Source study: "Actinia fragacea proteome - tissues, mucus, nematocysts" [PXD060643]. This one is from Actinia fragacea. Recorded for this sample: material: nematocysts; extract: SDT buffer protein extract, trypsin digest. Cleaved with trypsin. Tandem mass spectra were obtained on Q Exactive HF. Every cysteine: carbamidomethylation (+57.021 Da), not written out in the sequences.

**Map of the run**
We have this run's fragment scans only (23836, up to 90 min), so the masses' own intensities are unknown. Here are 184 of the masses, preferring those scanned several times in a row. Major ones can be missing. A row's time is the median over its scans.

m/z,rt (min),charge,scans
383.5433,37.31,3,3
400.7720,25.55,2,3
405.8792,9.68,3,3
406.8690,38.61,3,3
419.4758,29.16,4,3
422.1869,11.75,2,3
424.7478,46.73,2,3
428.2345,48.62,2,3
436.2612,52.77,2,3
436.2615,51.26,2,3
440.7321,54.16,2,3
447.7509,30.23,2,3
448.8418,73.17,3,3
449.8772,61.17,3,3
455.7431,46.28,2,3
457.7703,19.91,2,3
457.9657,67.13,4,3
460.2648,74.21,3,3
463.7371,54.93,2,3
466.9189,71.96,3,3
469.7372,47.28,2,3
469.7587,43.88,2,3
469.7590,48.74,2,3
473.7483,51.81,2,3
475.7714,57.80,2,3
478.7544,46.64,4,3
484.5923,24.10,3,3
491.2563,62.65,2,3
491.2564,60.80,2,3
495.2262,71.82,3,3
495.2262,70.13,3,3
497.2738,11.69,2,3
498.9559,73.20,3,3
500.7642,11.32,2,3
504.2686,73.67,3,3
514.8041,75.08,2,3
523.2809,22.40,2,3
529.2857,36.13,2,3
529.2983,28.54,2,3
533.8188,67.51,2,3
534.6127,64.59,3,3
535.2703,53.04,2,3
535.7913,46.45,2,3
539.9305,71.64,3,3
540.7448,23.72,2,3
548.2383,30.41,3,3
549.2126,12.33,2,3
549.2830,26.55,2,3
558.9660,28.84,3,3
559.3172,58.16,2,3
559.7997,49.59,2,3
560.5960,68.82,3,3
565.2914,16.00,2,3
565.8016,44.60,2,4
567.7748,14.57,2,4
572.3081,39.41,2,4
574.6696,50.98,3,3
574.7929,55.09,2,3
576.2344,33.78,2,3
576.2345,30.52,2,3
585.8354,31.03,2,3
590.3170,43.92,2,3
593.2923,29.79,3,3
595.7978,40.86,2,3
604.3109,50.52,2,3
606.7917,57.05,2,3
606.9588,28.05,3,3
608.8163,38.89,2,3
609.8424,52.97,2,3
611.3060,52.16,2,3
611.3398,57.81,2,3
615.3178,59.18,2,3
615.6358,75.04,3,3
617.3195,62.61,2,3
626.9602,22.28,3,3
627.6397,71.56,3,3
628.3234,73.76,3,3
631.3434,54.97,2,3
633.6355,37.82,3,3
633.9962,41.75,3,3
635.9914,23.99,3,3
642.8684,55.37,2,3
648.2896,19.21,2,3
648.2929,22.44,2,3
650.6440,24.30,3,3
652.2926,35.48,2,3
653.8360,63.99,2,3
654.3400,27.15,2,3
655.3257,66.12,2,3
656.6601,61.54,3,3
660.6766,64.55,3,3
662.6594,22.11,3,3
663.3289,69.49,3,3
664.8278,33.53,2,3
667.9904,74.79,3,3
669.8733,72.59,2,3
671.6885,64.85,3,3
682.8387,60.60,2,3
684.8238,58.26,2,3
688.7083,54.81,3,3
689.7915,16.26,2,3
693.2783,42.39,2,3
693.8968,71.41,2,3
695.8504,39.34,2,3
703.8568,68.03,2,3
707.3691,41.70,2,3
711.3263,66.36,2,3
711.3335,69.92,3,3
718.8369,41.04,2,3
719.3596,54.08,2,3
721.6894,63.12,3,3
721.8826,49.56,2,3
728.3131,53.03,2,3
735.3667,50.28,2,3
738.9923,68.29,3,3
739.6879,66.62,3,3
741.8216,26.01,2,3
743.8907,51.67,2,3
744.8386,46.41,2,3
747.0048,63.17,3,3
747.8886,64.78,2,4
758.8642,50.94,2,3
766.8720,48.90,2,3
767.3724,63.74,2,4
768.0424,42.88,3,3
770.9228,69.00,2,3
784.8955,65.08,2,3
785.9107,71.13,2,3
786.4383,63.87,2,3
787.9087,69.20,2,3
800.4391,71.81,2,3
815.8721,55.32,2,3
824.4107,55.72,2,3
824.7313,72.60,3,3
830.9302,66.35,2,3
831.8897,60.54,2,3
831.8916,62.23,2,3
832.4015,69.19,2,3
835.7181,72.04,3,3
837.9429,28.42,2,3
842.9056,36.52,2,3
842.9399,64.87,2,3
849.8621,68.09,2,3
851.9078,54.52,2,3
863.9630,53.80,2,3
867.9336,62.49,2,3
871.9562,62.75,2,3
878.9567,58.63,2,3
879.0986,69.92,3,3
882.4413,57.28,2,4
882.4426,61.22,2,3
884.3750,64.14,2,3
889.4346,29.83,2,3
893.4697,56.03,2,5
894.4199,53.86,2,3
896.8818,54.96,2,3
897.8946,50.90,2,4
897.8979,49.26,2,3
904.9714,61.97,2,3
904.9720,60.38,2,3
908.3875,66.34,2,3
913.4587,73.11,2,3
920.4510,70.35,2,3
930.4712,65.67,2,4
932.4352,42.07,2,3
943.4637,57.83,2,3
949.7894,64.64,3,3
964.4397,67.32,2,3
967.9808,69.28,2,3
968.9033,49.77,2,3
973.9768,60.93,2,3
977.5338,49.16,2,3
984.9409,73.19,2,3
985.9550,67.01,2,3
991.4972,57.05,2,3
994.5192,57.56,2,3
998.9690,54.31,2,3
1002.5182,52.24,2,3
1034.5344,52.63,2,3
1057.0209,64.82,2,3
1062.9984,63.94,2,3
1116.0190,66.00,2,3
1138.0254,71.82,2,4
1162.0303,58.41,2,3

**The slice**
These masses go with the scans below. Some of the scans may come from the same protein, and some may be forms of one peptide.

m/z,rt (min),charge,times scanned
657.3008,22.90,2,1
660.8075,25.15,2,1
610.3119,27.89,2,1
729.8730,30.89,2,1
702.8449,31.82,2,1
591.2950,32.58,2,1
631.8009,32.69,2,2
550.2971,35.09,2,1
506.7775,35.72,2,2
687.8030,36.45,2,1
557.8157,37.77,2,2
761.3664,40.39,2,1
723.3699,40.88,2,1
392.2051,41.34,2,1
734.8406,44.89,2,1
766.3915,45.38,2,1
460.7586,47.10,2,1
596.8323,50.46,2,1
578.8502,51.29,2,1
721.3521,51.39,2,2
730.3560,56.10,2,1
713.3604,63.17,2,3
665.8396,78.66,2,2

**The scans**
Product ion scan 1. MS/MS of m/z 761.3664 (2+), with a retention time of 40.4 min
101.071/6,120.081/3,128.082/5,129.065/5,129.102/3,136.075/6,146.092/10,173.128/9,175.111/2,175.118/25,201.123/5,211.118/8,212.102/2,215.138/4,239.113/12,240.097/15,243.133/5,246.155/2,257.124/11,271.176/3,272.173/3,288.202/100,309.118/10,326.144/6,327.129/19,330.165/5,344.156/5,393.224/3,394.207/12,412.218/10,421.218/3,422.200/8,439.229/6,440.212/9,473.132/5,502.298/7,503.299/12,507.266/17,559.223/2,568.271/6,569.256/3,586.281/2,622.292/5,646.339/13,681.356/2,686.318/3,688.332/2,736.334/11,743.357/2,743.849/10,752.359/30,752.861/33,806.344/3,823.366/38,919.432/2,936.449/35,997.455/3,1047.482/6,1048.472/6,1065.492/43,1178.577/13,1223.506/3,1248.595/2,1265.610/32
Annotation: a1 at 101.071; immonium F at 120.081; internal-SI-CO at 173.128; y1 at 175.118; internal-SI at 201.123; internal-IE-CO at 215.138; b2-H2O at 239.113; b2-NH3 at 240.097; internal-IE at 243.133; y2 at 246.155; b2 at 257.124; b3-H2O at 326.144; b3-NH3 at 327.129; internal-SIE at 330.165; b3 at 344.156; y3 at 393.224; b4-H2O at 439.229; b4-NH3 at 440.212; y4 at 507.266; b5-H2O at 568.271; b5-NH3 at 569.256; b5 at 586.281; y5 at 622.292; b6-H2O at 681.356; y12-H2O 2+ at 688.332; y6 at 736.334; p-H2O 2+ at 752.359; p-H2O 2+ 13C at 752.861; y7-NH3 at 806.344; y7 at 823.366; y8-NH3 at 919.432; y8 at 936.449; b9-H2O at 997.455; y9-H2O at 1047.482; y9-NH3 at 1048.472; y9 at 1065.492; y10 at 1178.577; y11 at 1265.610
Assignment: QQSIELSNDNFAR, probability 99%

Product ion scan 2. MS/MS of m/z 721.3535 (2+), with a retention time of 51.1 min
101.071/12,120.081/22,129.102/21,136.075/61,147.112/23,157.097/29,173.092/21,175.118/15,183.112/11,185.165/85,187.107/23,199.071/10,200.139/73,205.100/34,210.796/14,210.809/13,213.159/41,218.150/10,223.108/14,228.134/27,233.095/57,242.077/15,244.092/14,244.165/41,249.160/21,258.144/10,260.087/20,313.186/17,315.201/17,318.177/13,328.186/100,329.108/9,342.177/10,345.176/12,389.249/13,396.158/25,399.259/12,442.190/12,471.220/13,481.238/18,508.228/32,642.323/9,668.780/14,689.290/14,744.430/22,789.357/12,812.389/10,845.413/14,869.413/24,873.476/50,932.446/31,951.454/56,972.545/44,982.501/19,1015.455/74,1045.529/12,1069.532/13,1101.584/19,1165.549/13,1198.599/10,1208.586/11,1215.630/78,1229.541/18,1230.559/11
Annotation: immonium F at 120.081; y1-H2O at 129.102; immonium Y at 136.075; y1 at 147.112; a2 at 185.165; y2-H2O at 200.139; b2 at 213.159; y2 at 218.150; b3 at 328.186; y8 2+ at 508.228; y5 at 642.323; y6 at 789.357; y8-CH4SO at 951.454; y8 at 1015.455; y10-CH4SO at 1165.549; y10 at 1229.541
Assignment: LVDVPEM(+15.99)NYFAK, probability 99%

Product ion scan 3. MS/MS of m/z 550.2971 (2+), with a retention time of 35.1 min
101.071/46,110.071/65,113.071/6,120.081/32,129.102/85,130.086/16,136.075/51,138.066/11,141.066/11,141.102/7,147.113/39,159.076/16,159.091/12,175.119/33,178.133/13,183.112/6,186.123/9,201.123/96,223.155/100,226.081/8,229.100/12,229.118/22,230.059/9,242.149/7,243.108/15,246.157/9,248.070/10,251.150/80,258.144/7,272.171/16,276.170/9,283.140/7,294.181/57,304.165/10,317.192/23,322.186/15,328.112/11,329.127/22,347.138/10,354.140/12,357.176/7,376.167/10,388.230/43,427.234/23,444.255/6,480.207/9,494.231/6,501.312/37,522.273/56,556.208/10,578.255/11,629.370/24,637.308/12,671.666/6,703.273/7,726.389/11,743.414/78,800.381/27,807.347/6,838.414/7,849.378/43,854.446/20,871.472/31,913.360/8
Annotation: immonium Q at 101.071; y1 at 175.119; a2 at 201.123; b2 at 229.118; y2 at 246.157; y3 at 317.192; b3 at 357.176; y4 at 388.230; y5 at 501.312; y6 at 629.370; y7-NH3 at 726.389; y7 at 743.414; y8 at 871.472
Assignment: DLQNQLAAAR, probability 99%

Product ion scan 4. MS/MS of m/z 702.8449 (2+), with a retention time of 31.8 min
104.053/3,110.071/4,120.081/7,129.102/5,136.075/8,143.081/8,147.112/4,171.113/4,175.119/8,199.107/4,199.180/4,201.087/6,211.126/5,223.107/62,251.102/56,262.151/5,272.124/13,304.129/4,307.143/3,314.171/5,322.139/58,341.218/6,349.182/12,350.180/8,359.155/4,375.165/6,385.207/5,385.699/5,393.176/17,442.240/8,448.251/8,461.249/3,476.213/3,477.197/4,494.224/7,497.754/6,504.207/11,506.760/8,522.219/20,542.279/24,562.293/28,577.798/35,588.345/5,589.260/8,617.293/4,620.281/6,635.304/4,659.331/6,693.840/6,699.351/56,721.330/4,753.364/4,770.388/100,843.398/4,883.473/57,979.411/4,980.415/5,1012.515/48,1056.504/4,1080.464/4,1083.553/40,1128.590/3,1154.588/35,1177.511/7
Annotation: y1 at 175.119; a2 at 199.180; y2 at 262.151; y10 2+ at 589.260; y5 at 620.281; y6 at 721.330; y8 at 979.411; y8 13C at 980.415; y9 at 1080.464; y10 at 1177.511
Assignment: LLPTEETPCTSR with an M+1 precursor, probability 80% / something else, probability 20%

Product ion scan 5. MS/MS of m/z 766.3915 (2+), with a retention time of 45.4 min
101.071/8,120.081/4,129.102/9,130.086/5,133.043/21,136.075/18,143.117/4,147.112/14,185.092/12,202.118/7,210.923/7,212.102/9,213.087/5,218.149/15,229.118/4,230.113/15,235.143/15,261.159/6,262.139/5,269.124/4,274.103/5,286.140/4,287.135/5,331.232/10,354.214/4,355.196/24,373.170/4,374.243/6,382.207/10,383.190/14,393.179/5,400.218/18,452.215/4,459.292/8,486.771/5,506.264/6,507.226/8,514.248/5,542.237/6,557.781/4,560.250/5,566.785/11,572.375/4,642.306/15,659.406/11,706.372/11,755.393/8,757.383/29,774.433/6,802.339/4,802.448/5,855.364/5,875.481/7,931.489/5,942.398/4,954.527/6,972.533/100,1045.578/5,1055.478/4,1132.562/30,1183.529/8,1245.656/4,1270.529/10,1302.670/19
Annotation: a1 at 101.071; y1-H2O at 129.102; y1-NH3 at 130.086; immonium C(cam) at 133.043; y1 at 147.112; a2 at 202.118; b2-H2O at 212.102; b2-NH3 at 213.087; y2 at 218.149; b2 at 230.113; b3-H2O at 269.124; b3 at 287.135; y3 at 331.232; b4-H2O at 382.207; b4-NH3 at 383.190; b4 at 400.218; y4 at 459.292; y9 2+ at 486.771; internal-PTDSL at 514.248; b5-H2O at 542.237; y10-H2O 2+ at 557.781; b5 at 560.250; y10 2+ at 566.785; y5 at 572.375; internal-PTDSLQ at 642.306; y6 at 659.406; p-H2O 2+ at 757.383; y7 at 774.433; b8-H2O at 855.364; y8 at 875.481; b9-H2O at 942.398; y9-H2O at 954.527; y9 at 972.533; b10-H2O at 1055.478; y10 at 1132.562; b11-H2O at 1183.529; y11 at 1245.656; y12 at 1302.670
Assignment: QTGLCPTDSLQIAK, probability 99%

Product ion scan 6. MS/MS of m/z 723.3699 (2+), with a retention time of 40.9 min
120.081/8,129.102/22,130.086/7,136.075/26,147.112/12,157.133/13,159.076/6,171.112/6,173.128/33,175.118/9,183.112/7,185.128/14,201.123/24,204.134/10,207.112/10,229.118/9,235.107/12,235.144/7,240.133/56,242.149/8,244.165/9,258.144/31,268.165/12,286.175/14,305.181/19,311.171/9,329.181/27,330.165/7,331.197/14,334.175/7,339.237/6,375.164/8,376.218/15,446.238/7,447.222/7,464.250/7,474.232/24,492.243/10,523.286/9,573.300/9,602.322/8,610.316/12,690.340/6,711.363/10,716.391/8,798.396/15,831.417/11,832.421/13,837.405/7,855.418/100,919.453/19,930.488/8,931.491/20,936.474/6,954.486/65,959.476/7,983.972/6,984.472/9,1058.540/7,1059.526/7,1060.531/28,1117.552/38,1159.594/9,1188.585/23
Annotation: immonium F at 120.081; y1-H2O at 129.102; y1-NH3 at 130.086; immonium Y at 136.075; y1 at 147.112; b2 at 159.076; internal-VA at 171.112; internal-TV-CO at 173.128; internal-TV-H2O at 183.112; internal-TV at 201.123; y2 at 204.134; internal-AY-CO at 207.112; internal-AY at 235.107; b3-H2O at 240.133; b3 at 258.144; y3 at 305.181; b4-H2O at 311.171; b4 at 329.181; internal-VAY at 334.175; y4 at 376.218; a5 at 464.250; b5-H2O at 474.232; b5 at 492.243; y5 at 523.286; b6-H2O at 573.300; y6 at 610.316; y7 at 711.363; y8 at 798.396; y9-H2O at 837.405; y9 at 855.418; y10-H2O at 936.474; y10 at 954.486; y11 at 1117.552; y12 at 1188.585
Assignment: GTVAYVGSTSFATGK, probability 99%

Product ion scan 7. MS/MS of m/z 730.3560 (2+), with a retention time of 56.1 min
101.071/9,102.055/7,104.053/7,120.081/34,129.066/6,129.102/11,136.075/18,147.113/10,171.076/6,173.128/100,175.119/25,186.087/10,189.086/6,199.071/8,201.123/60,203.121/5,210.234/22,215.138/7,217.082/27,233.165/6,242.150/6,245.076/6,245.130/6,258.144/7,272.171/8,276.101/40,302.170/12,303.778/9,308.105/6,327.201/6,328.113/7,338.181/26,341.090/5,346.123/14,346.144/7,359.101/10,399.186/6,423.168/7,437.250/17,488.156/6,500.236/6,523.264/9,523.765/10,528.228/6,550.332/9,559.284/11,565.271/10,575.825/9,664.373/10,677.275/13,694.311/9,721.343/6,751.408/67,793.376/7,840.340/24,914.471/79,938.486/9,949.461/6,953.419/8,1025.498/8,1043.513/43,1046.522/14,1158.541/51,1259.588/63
Annotation: immonium E at 102.055; immonium Y at 136.075; a2 at 173.128; y1 at 175.119; internal-TD-CO at 189.086; internal-TD-H2O at 199.071; b2 at 201.123; internal-LT at 215.138; internal-TD at 217.082; internal-DE at 245.076; b3 at 302.170; internal-NLV at 327.201; internal-TDE-H2O at 328.113; y2 at 338.181; internal-TDE at 346.123; b4-H2O at 399.186; y3 at 437.250; b5-H2O at 528.228; y4 at 550.332; y5 at 664.373; p-H2O 2+ at 721.343; y6 at 751.408; y7 at 914.471; y8-H2O at 1025.498; y8 at 1043.513; y9 at 1158.541; y10 at 1259.588
Assignment: SLTDEYSNLVYR, probability 99%

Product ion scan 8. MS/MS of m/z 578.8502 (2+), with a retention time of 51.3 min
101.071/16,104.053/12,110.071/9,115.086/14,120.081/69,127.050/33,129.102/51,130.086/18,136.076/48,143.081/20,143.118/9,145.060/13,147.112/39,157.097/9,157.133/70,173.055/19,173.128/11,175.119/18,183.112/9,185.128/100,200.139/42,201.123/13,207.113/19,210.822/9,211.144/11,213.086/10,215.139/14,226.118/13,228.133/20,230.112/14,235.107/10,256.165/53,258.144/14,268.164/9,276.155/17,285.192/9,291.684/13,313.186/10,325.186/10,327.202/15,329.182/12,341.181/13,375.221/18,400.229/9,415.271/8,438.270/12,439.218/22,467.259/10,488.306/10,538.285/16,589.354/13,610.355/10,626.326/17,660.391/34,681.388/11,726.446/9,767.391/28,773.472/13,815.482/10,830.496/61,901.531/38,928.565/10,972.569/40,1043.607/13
Annotation: internal-AA-CO at 115.086; y1-H2O at 129.102; y1-NH3 at 130.086; internal-AA at 143.081; y1 at 147.112; a2 at 157.133; b2 at 185.128; internal-TI at 215.139; b3 at 256.165; y2-H2O at 258.144; y2 at 276.155; internal-AAGL at 313.186; b4 at 327.202; y3 at 375.221; y4 at 488.306; y5 at 589.354; y6 at 660.391; y7 at 773.472; y8 at 830.496; y9 at 901.531; y10 at 972.569; y11 at 1043.607
Assignment: LAAAGLATIVEK, probability 99%

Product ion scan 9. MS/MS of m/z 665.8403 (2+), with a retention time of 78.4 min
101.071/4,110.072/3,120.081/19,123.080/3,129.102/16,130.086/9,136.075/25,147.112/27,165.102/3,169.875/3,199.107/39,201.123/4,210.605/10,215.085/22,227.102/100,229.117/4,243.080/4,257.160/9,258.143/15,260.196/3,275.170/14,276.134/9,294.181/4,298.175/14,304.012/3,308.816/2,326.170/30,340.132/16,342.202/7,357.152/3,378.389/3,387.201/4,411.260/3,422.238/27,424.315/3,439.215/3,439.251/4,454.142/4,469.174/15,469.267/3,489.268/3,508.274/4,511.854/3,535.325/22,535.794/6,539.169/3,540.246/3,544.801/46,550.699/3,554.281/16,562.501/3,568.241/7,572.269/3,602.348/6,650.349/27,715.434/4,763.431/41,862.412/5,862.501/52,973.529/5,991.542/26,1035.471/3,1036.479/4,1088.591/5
Annotation: no ion series assigned
Assignment: unidentified

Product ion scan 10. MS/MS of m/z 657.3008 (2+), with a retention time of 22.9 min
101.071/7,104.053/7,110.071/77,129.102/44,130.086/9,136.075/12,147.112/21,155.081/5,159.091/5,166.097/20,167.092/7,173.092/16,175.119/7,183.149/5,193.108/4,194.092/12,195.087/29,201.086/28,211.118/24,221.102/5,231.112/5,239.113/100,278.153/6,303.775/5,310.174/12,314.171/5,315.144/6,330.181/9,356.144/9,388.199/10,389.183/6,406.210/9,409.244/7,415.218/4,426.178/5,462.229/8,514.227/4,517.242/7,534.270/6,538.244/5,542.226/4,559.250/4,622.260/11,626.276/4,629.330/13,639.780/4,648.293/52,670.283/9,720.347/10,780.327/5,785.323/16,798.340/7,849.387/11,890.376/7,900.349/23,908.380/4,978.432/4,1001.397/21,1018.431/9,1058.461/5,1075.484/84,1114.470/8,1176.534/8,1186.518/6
Annotation: immonium Q at 101.071; immonium M at 104.053; immonium H at 110.071; y1-H2O at 129.102; y1-NH3 at 130.086; y1 at 147.112; immonium W at 159.091; a2 at 211.118; b2-H2O at 221.102; b2 at 239.113; y2 at 278.153; internal-WQ at 315.144; internal-PEE at 356.144; y3-H2O at 388.199; y3-NH3 at 389.183; y3 at 406.210; y4-NH3 at 517.242; y4 at 534.270; y8 2+ at 538.244; internal-PEEW at 542.226; p-H2O 2+ at 648.293; internal-PEEWQ at 670.283; y5 at 720.347; b6 at 780.327; internal-PEEWQQ at 798.340; y6 at 849.387; b7-H2O at 890.376; b7 at 908.380; y7 at 978.432; b8-H2O at 1018.431; y8-NH3 at 1058.461; y8 at 1075.484; y9 at 1176.534
Assignment: HTPEEWQQMK, probability 99%

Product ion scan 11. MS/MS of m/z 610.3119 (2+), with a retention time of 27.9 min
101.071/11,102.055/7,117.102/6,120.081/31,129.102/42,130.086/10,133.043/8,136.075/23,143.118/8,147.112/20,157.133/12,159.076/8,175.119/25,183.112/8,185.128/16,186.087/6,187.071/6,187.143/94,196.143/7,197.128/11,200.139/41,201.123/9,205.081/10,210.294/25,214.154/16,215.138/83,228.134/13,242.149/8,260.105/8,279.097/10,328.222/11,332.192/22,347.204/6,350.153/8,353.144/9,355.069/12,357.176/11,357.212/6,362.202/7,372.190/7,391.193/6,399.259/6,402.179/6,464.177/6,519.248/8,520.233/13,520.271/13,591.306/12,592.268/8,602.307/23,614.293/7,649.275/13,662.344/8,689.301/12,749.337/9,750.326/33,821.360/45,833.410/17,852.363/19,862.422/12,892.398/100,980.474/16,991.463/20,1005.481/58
Annotation: immonium E at 102.055; internal-IA-CO at 157.133; y1 at 175.119; internal-IA at 185.128; a2 at 187.143; b2-H2O at 197.128; b2 at 215.138; b3 at 328.222; internal-IAAT at 357.212; y3 at 391.193; b4 at 399.259; y7-H2O 2+ at 402.179; y4 at 520.233; y5 at 649.275; y6 at 750.326; y7 at 821.360; y8 at 892.398; y9 at 1005.481
Assignment: TLIAATEESER, probability 99%

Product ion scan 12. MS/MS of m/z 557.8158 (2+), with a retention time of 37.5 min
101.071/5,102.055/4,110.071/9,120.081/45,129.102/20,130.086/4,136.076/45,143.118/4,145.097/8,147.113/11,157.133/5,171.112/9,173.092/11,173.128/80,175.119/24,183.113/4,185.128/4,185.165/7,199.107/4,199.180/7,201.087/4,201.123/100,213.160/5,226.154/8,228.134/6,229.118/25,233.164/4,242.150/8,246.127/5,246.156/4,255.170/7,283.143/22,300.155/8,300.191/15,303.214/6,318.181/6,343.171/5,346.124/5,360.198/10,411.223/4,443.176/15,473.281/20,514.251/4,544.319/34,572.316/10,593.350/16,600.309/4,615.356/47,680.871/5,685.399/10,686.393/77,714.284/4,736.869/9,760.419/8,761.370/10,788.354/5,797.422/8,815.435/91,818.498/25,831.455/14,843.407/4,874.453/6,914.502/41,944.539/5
Annotation: immonium E at 102.055; internal-AI-CO at 157.133; internal-EA-CO at 173.092; a2 at 173.128; y1 at 175.119; b2-H2O at 183.113; internal-AI at 185.128; internal-LV-CO at 185.165; internal-EA at 201.087; b2 at 201.123; internal-LV at 213.160; internal-IN at 228.134; internal-VE at 229.118; y2 at 246.156; internal-VEA at 300.155; b3 at 300.191; y3-NH3 at 343.171; y3 at 360.198; b4-H2O at 411.223; y4 at 473.281; y5 at 544.319; y6 at 615.356; y7 at 686.393; y8-H2O at 797.422; y8 at 815.435; y9 at 914.502
Assignment: SLVEAAAINAR, probability 99%

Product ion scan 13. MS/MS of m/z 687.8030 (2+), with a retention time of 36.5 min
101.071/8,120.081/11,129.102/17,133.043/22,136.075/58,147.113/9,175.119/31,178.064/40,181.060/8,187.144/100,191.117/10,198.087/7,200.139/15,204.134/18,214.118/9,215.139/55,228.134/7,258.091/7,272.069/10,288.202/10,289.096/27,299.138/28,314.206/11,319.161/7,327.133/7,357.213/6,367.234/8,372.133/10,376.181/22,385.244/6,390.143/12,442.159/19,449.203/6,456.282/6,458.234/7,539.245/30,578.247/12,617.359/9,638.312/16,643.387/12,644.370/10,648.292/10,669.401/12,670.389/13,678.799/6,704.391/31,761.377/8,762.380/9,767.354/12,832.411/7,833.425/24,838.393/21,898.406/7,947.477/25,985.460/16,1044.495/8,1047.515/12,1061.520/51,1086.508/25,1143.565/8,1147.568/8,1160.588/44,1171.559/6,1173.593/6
Annotation: immonium Q at 101.071; immonium F at 120.081; y1-H2O at 129.102; a1 at 133.043; immonium Y at 136.075; y1 at 147.113; y2 at 204.134; b2-NH3 at 272.069; b2 at 289.096; y3 at 319.161; b3-H2O at 372.133; y4 at 376.181; b3 at 390.143; internal-TFAE at 449.203; y5 at 539.245; y6 at 638.312; p-H2O 2+ at 678.799; y7 at 767.354; y8 at 838.393; y9 at 985.460; y10 at 1086.508
Assignment: CQTFAEVYGDGK, probability 99%
Another precursor seems to contribute: TIVNNESSEIIR, 2+, precursor 687.87. Ions: y1 at 175.119; b2 at 215.139; y2 at 288.202; b3 at 314.206; y5 at 617.359; y6 at 704.391; y8 at 947.477; y9 at 1061.520; y10 at 1160.588

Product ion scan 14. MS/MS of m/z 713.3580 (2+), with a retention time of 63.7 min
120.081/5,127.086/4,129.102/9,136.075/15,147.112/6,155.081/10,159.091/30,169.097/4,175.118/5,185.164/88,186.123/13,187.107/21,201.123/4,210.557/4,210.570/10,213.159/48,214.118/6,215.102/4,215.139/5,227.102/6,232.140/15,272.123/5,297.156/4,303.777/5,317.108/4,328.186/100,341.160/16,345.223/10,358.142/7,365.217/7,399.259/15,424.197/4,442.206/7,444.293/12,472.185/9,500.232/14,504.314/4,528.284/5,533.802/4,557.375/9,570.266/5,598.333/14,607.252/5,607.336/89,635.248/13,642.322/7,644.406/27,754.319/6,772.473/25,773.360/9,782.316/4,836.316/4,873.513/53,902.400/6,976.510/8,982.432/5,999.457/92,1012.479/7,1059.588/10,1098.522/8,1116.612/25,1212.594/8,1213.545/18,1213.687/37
Relative to scan 2, this peptide measures about 15.99 Da lighter. Recurring here: scan 2's b2, b3, y1 and y5. Moved by the same mass, divided by the ion's charge: scan 2's y6 to 773.360, y8 to 999.457, y8 2+ to 500.232, y10 to 1213.545.
Annotation: immonium F at 120.081; y1-H2O at 129.102; immonium Y at 136.075; y1 at 147.112; a2 at 185.164; internal-VD-CO at 187.107; y2-NH3 at 201.123; b2 at 213.159; internal-VD at 215.102; internal-PE at 227.102; b3 at 328.186; internal-PEM at 358.142; y3 at 365.217; internal-PEMN at 472.185; y8 2+ at 500.232; y4 at 528.284; internal-PEMNY at 635.248; y5 at 642.322; y6 at 773.360; internal-PEMNYF at 782.316; y7 at 902.400; y8-NH3 at 982.432; y8 at 999.457; y9 at 1098.522; y10 at 1213.545
Assignment: LVDVPEMNYFAK, probability 99%
Another precursor seems to contribute: IVPGWTQSIVIGR, 2+, precursor 713.41. Ions: y1 at 175.118; y2 at 232.140; y3 at 345.223; y4 at 444.293; y5 at 557.375; y6 at 644.406; y8 at 873.513; y9 at 1059.588; y10 at 1116.612

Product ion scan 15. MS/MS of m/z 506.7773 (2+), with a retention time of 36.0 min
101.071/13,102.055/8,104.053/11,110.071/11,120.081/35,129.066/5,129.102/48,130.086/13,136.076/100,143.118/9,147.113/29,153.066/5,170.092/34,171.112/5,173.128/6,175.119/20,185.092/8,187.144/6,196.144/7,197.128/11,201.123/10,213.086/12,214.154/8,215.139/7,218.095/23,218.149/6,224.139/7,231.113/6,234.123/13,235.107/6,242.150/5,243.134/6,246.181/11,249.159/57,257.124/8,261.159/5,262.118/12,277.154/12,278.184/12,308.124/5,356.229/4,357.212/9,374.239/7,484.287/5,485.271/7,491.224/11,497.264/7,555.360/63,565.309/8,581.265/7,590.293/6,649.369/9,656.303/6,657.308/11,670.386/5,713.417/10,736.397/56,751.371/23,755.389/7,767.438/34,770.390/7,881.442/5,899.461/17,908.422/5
Annotation: immonium Q at 101.071; immonium F at 120.081; y1-H2O at 129.102; y1-NH3 at 130.086; immonium Y at 136.076; y1 at 147.113; y2 at 246.181; a2 at 249.159; b2 at 277.154; y3-H2O at 356.229; y3-NH3 at 357.212; y3 at 374.239; y4-H2O at 484.287; y4-NH3 at 485.271; internal-SFQQ at 491.224; y5 at 649.369; y6 at 736.397; y7-H2O at 881.442; y7 at 899.461
Assignment: LYSFQQVK, probability 99%

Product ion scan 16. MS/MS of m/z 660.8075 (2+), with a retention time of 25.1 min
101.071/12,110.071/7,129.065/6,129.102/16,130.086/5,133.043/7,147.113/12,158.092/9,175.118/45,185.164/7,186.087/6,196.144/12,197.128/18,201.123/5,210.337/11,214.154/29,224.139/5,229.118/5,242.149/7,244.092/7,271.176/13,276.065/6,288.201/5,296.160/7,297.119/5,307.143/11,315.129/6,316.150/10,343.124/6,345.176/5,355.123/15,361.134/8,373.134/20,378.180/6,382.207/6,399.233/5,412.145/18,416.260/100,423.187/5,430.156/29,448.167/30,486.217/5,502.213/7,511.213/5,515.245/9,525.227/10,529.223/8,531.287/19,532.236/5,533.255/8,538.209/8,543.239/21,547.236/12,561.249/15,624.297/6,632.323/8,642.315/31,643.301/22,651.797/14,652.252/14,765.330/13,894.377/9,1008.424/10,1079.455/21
Annotation: a1 at 101.071; y1-H2O at 129.102; y1-NH3 at 130.086; immonium C(cam) at 133.043; y1 at 147.113; a2 at 214.154; b2-H2O at 224.139; b2 at 242.149; b3-NH3 at 296.160; internal-ANE-H2O at 297.119; y2 at 307.143; internal-ANE at 315.129; y3 at 378.180; y4 at 538.209; p-H2O 2+ at 651.797; y5 at 652.252; y6 at 765.330; y7 at 894.377; y8 at 1008.424; y9 at 1079.455
Assignment: QIANELNCACK, probability 99%

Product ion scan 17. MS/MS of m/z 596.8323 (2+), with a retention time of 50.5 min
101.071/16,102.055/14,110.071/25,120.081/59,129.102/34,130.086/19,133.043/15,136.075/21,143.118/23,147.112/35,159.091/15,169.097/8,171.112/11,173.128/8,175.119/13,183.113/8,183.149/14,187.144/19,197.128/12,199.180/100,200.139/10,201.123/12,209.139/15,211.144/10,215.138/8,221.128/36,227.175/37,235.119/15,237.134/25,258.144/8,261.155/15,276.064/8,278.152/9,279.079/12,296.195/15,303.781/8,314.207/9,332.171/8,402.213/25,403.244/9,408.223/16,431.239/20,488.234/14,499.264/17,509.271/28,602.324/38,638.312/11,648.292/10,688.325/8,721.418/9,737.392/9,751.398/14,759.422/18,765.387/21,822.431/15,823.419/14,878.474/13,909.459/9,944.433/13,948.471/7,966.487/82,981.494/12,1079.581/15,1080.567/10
Annotation: immonium E at 102.055; immonium F at 120.081; y1-H2O at 129.102; y1-NH3 at 130.086; y1 at 147.112; a2 at 199.180; b2 at 227.175; internal-LGS at 258.144; y2 at 261.155; y3 at 408.223; y4 at 509.271; y5 at 638.312; y6 at 751.398; y7 at 822.431; y8 at 909.459; y9-H2O at 948.471; y9 at 966.487
Assignment: ILGSALETFNK, probability 99%

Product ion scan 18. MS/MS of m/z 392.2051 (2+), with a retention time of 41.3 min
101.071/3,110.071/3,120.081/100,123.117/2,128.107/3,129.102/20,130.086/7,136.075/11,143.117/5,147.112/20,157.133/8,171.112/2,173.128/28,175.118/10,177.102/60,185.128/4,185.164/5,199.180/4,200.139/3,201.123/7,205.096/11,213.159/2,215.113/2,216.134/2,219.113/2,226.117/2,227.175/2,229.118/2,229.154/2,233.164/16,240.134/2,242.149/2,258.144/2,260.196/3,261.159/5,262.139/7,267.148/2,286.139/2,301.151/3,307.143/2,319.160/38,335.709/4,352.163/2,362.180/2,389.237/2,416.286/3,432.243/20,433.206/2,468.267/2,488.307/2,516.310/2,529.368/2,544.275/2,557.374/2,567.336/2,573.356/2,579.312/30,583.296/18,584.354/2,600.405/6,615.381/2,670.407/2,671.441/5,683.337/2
Annotation: immonium F at 120.081; y1-H2O at 129.102; y1-NH3 at 130.086; internal-IG-CO at 143.117; y1 at 147.112; internal-IG at 171.112; a2 at 177.102; b2 at 205.096; internal-FI-CO at 233.164; internal-FI at 261.159; y2 at 262.139; internal-IGD at 286.139; y3-H2O at 301.151; y3 at 319.160; b3 at 352.163; y4 at 432.243; internal-FIGD at 433.206; y5 at 579.312
Assignment: GFFIGDK, probability 99%

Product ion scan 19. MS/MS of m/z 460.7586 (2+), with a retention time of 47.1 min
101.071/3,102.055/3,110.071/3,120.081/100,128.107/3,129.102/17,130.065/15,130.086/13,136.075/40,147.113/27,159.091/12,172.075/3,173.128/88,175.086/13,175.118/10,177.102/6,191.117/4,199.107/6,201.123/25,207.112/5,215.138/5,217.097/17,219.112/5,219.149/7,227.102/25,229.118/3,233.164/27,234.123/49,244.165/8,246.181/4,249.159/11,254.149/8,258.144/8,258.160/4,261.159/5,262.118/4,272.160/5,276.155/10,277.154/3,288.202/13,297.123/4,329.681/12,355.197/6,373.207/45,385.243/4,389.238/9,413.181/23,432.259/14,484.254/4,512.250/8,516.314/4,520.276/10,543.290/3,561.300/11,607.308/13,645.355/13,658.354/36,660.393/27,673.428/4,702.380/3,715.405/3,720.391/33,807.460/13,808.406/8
Annotation: immonium E at 102.055; immonium F at 120.081; y1-H2O at 129.102; y1-NH3 at 130.086; y1 at 147.113; a2 at 173.128; internal-PE-CO at 199.107; b2 at 201.123; internal-PE at 227.102; y2-H2O at 258.144; y2 at 276.155; y3-H2O at 355.197; y3 at 373.207; y4 at 520.276; y5 at 607.308; b6 at 645.355; y6-H2O at 702.380; y6 at 720.391
Assignment: SILSFPEK, probability 99%

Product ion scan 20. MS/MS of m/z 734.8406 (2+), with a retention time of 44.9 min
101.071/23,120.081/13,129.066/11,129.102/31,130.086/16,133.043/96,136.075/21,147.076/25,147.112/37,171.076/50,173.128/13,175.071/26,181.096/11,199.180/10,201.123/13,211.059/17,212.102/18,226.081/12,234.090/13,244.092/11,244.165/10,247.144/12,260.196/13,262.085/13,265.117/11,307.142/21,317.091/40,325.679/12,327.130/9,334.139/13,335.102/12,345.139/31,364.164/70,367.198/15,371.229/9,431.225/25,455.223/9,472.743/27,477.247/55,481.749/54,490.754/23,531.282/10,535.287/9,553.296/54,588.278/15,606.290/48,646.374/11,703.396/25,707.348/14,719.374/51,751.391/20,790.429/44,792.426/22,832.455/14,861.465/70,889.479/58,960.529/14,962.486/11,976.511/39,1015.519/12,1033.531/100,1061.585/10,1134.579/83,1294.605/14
Annotation: y1-H2O at 129.102; y1-NH3 at 130.086; immonium C(cam) at 133.043; a2 at 147.076; y1 at 147.112; b2 at 175.071; internal-CT-CO at 234.090; internal-CT at 262.085; y2 at 307.142; b3-H2O at 317.091; b3 at 335.102; y3 at 364.164; internal-SGLL at 371.229; y4 at 477.247; y5-H2O at 588.278; y5 at 606.290; y6 at 719.374; y7 at 832.455; y8 at 889.479; y9 at 976.511; y10-H2O at 1015.519; y10 at 1033.531; y11 at 1134.579; y12 at 1294.605
Assignment: SSCTGSGLLELGCK, probability 99%

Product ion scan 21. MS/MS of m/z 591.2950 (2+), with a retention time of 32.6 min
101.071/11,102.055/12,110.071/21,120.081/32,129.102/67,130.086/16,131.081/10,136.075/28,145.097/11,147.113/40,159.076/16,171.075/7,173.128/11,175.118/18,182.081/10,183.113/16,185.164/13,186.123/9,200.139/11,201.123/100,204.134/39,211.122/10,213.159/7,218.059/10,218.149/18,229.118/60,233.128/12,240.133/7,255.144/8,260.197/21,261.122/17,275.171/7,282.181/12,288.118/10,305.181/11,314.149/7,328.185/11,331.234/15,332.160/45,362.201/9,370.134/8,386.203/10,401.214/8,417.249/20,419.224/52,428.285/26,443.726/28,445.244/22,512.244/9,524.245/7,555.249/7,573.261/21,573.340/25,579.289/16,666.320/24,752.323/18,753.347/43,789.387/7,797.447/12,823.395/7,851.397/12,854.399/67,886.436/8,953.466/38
Annotation: immonium Y at 136.075; y1 at 175.118; a2 at 201.123; b2 at 229.118; y2-NH3 at 255.144; b3 at 328.185; y5 at 579.289; y6 at 666.320; y7 at 753.347; y8 at 854.399; y9 at 953.466
Assignment: DIVTSSGYSPR, probability 99%

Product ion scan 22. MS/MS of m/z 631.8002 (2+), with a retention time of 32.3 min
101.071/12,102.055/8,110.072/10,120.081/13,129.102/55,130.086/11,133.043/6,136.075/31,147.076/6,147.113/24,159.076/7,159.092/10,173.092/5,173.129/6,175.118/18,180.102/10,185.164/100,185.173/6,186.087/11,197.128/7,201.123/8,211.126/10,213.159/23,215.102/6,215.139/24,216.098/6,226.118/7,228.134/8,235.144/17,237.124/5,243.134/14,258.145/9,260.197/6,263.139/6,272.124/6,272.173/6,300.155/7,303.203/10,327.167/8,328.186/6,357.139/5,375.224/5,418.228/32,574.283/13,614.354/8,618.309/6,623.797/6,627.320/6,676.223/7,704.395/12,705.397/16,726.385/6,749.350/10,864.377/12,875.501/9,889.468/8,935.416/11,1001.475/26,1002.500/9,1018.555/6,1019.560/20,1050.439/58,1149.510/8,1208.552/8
Annotation: immonium E at 102.055; y1-H2O at 129.102; y1-NH3 at 130.086; y1 at 147.113; a2 at 185.164; b2 at 213.159; y2-H2O at 258.145; b3 at 328.186; y3 at 375.224; y5 at 618.309; y6 at 749.350; y7 at 864.377; y8 at 935.416; y9 at 1050.439; y10 at 1149.510
Assignment: LVDADMNEVEK, probability 99%

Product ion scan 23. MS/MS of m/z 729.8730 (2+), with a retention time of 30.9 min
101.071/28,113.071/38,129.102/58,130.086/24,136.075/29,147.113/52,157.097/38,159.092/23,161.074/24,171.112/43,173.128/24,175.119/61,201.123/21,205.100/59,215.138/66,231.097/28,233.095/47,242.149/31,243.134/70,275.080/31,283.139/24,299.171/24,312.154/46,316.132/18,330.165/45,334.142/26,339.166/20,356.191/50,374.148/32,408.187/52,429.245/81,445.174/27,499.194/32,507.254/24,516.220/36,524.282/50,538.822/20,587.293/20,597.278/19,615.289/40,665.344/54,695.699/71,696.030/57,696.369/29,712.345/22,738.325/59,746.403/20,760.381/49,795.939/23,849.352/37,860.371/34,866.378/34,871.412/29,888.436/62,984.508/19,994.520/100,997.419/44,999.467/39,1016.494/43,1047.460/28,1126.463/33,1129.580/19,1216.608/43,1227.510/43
Annotation: immonium Q at 101.071; y1-H2O at 129.102; y1-NH3 at 130.086; y1 at 147.113; a2 at 215.138; b2 at 243.134; b3-H2O at 312.154; b3 at 330.165; y6 at 760.381; y7-NH3 at 871.412; y7 at 888.436; y8-NH3 at 999.467; y8 at 1016.494; y9 at 1129.580; y10 at 1216.608
Assignment: LESLQQENEQLK, probability 99%

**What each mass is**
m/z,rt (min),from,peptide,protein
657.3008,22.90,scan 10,HTPEEWQQMK,Hematopoietic prostaglandin D synthase-like (A0A6P8J6B4)
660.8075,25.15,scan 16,QIANELNCACK,WASH complex subunit 5-like (A0A6P8HA80)
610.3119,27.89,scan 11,TLIAATEESER,Uncharacterized protein LOC116308708 (A0A6P8J4S0)
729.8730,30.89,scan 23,LESLQQENEQLK,Dynactin subunit 1 (A0A6P8HNU3)
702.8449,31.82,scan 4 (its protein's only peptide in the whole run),LLPTEETPCTSR with an M+1 precursor (uncertain),"Dual serine/threonine and tyrosine protein kinase (A0A6P8J871), if the peptide is right (rests on one peptide)"
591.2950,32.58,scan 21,DIVTSSGYSPR,WASH complex subunit 5-like (A0A6P8HA80)
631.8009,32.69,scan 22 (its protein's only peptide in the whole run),LVDADMNEVEK,Dual serine/threonine and tyrosine protein kinase (A0A6P8J871) (rests on one peptide)
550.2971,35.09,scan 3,DLQNQLAAAR,Dynactin subunit 1 (A0A6P8HNU3)
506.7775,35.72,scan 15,LYSFQQVK,Long-chain-fatty-acid--CoA ligase (A0A6P8H8X4)
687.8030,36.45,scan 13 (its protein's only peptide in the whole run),CQTFAEVYGDGK,Folate receptor gamma-like (A0A6P8IER8) (rests on one peptide)
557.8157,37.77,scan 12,SLVEAAAINAR,WASH complex subunit 5-like (A0A6P8HA80)
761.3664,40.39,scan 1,QQSIELSNDNFAR,Long-chain-fatty-acid--CoA ligase (A0A6P8H8X4)
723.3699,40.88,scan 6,GTVAYVGSTSFATGK,Dynactin subunit 1 (A0A6P8HNU3)
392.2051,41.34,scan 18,GFFIGDK,Hematopoietic prostaglandin D synthase-like (A0A6P8J6B4)
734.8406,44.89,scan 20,SSCTGSGLLELGCK,Long-chain-fatty-acid--CoA ligase (A0A6P8H8X4)
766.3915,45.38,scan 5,QTGLCPTDSLQIAK,Hematopoietic prostaglandin D synthase-like (A0A6P8J6B4)
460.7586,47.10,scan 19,SILSFPEK,Dynactin subunit 1 (A0A6P8HNU3)
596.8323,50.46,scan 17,ILGSALETFNK,WASH complex subunit 5-like (A0A6P8HA80)
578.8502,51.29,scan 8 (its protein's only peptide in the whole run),LAAAGLATIVEK,Phosphotransferase (A0A6P8IPZ0) (rests on one peptide)
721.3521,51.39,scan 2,LVDVPEM(+15.99)NYFAK,Long-chain-fatty-acid--CoA ligase (A0A6P8H8X4)
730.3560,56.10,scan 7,SLTDEYSNLVYR,Uncharacterized protein LOC116308708 (A0A6P8J4S0)
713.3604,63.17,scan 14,LVDVPEMNYFAK,Long-chain-fatty-acid--CoA ligase (A0A6P8H8X4)
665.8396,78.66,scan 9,unknown,-

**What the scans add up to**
- Scans 1, 2, 14, 15 and 20: 4 peptides of Long-chain-fatty-acid--CoA ligase (LOC116286490, A0A6P8H8X4, Actinia tenebrosa). These scans cover residues 47-59, 117-130, 480-491 and 636-643 of its 687 residues.
- Scans 3, 6, 19 and 23: 4 peptides of Dynactin subunit 1 (LOC116291280, A0A6P8HNU3, Actinia tenebrosa). These scans cover residues 20-34, 254-263, 301-312 and 795-802 of its 828 residues.
- Scans 5, 10 and 18: 3 peptides of Hematopoietic prostaglandin D synthase-like (LOC116306876, A0A6P8J6B4, Actinia tenebrosa). These scans cover residues 34-43, 76-89 and 147-153 of its 203 residues.
- Scans 7 and 11: 2 peptides of Uncharacterized protein LOC116308708 (LOC116308708, A0A6P8J4S0, Actinia tenebrosa). These scans cover residues 2351-2362 and 2768-2778 of its 4984 residues.
- Scans 12, 16, 17 and 21: 4 peptides of WASH complex subunit 5-like (LOC116289311, A0A6P8HA80, Actinia tenebrosa). These scans cover residues 395-405, 956-966, 971-981 and 1102-1112 of its 1158 residues.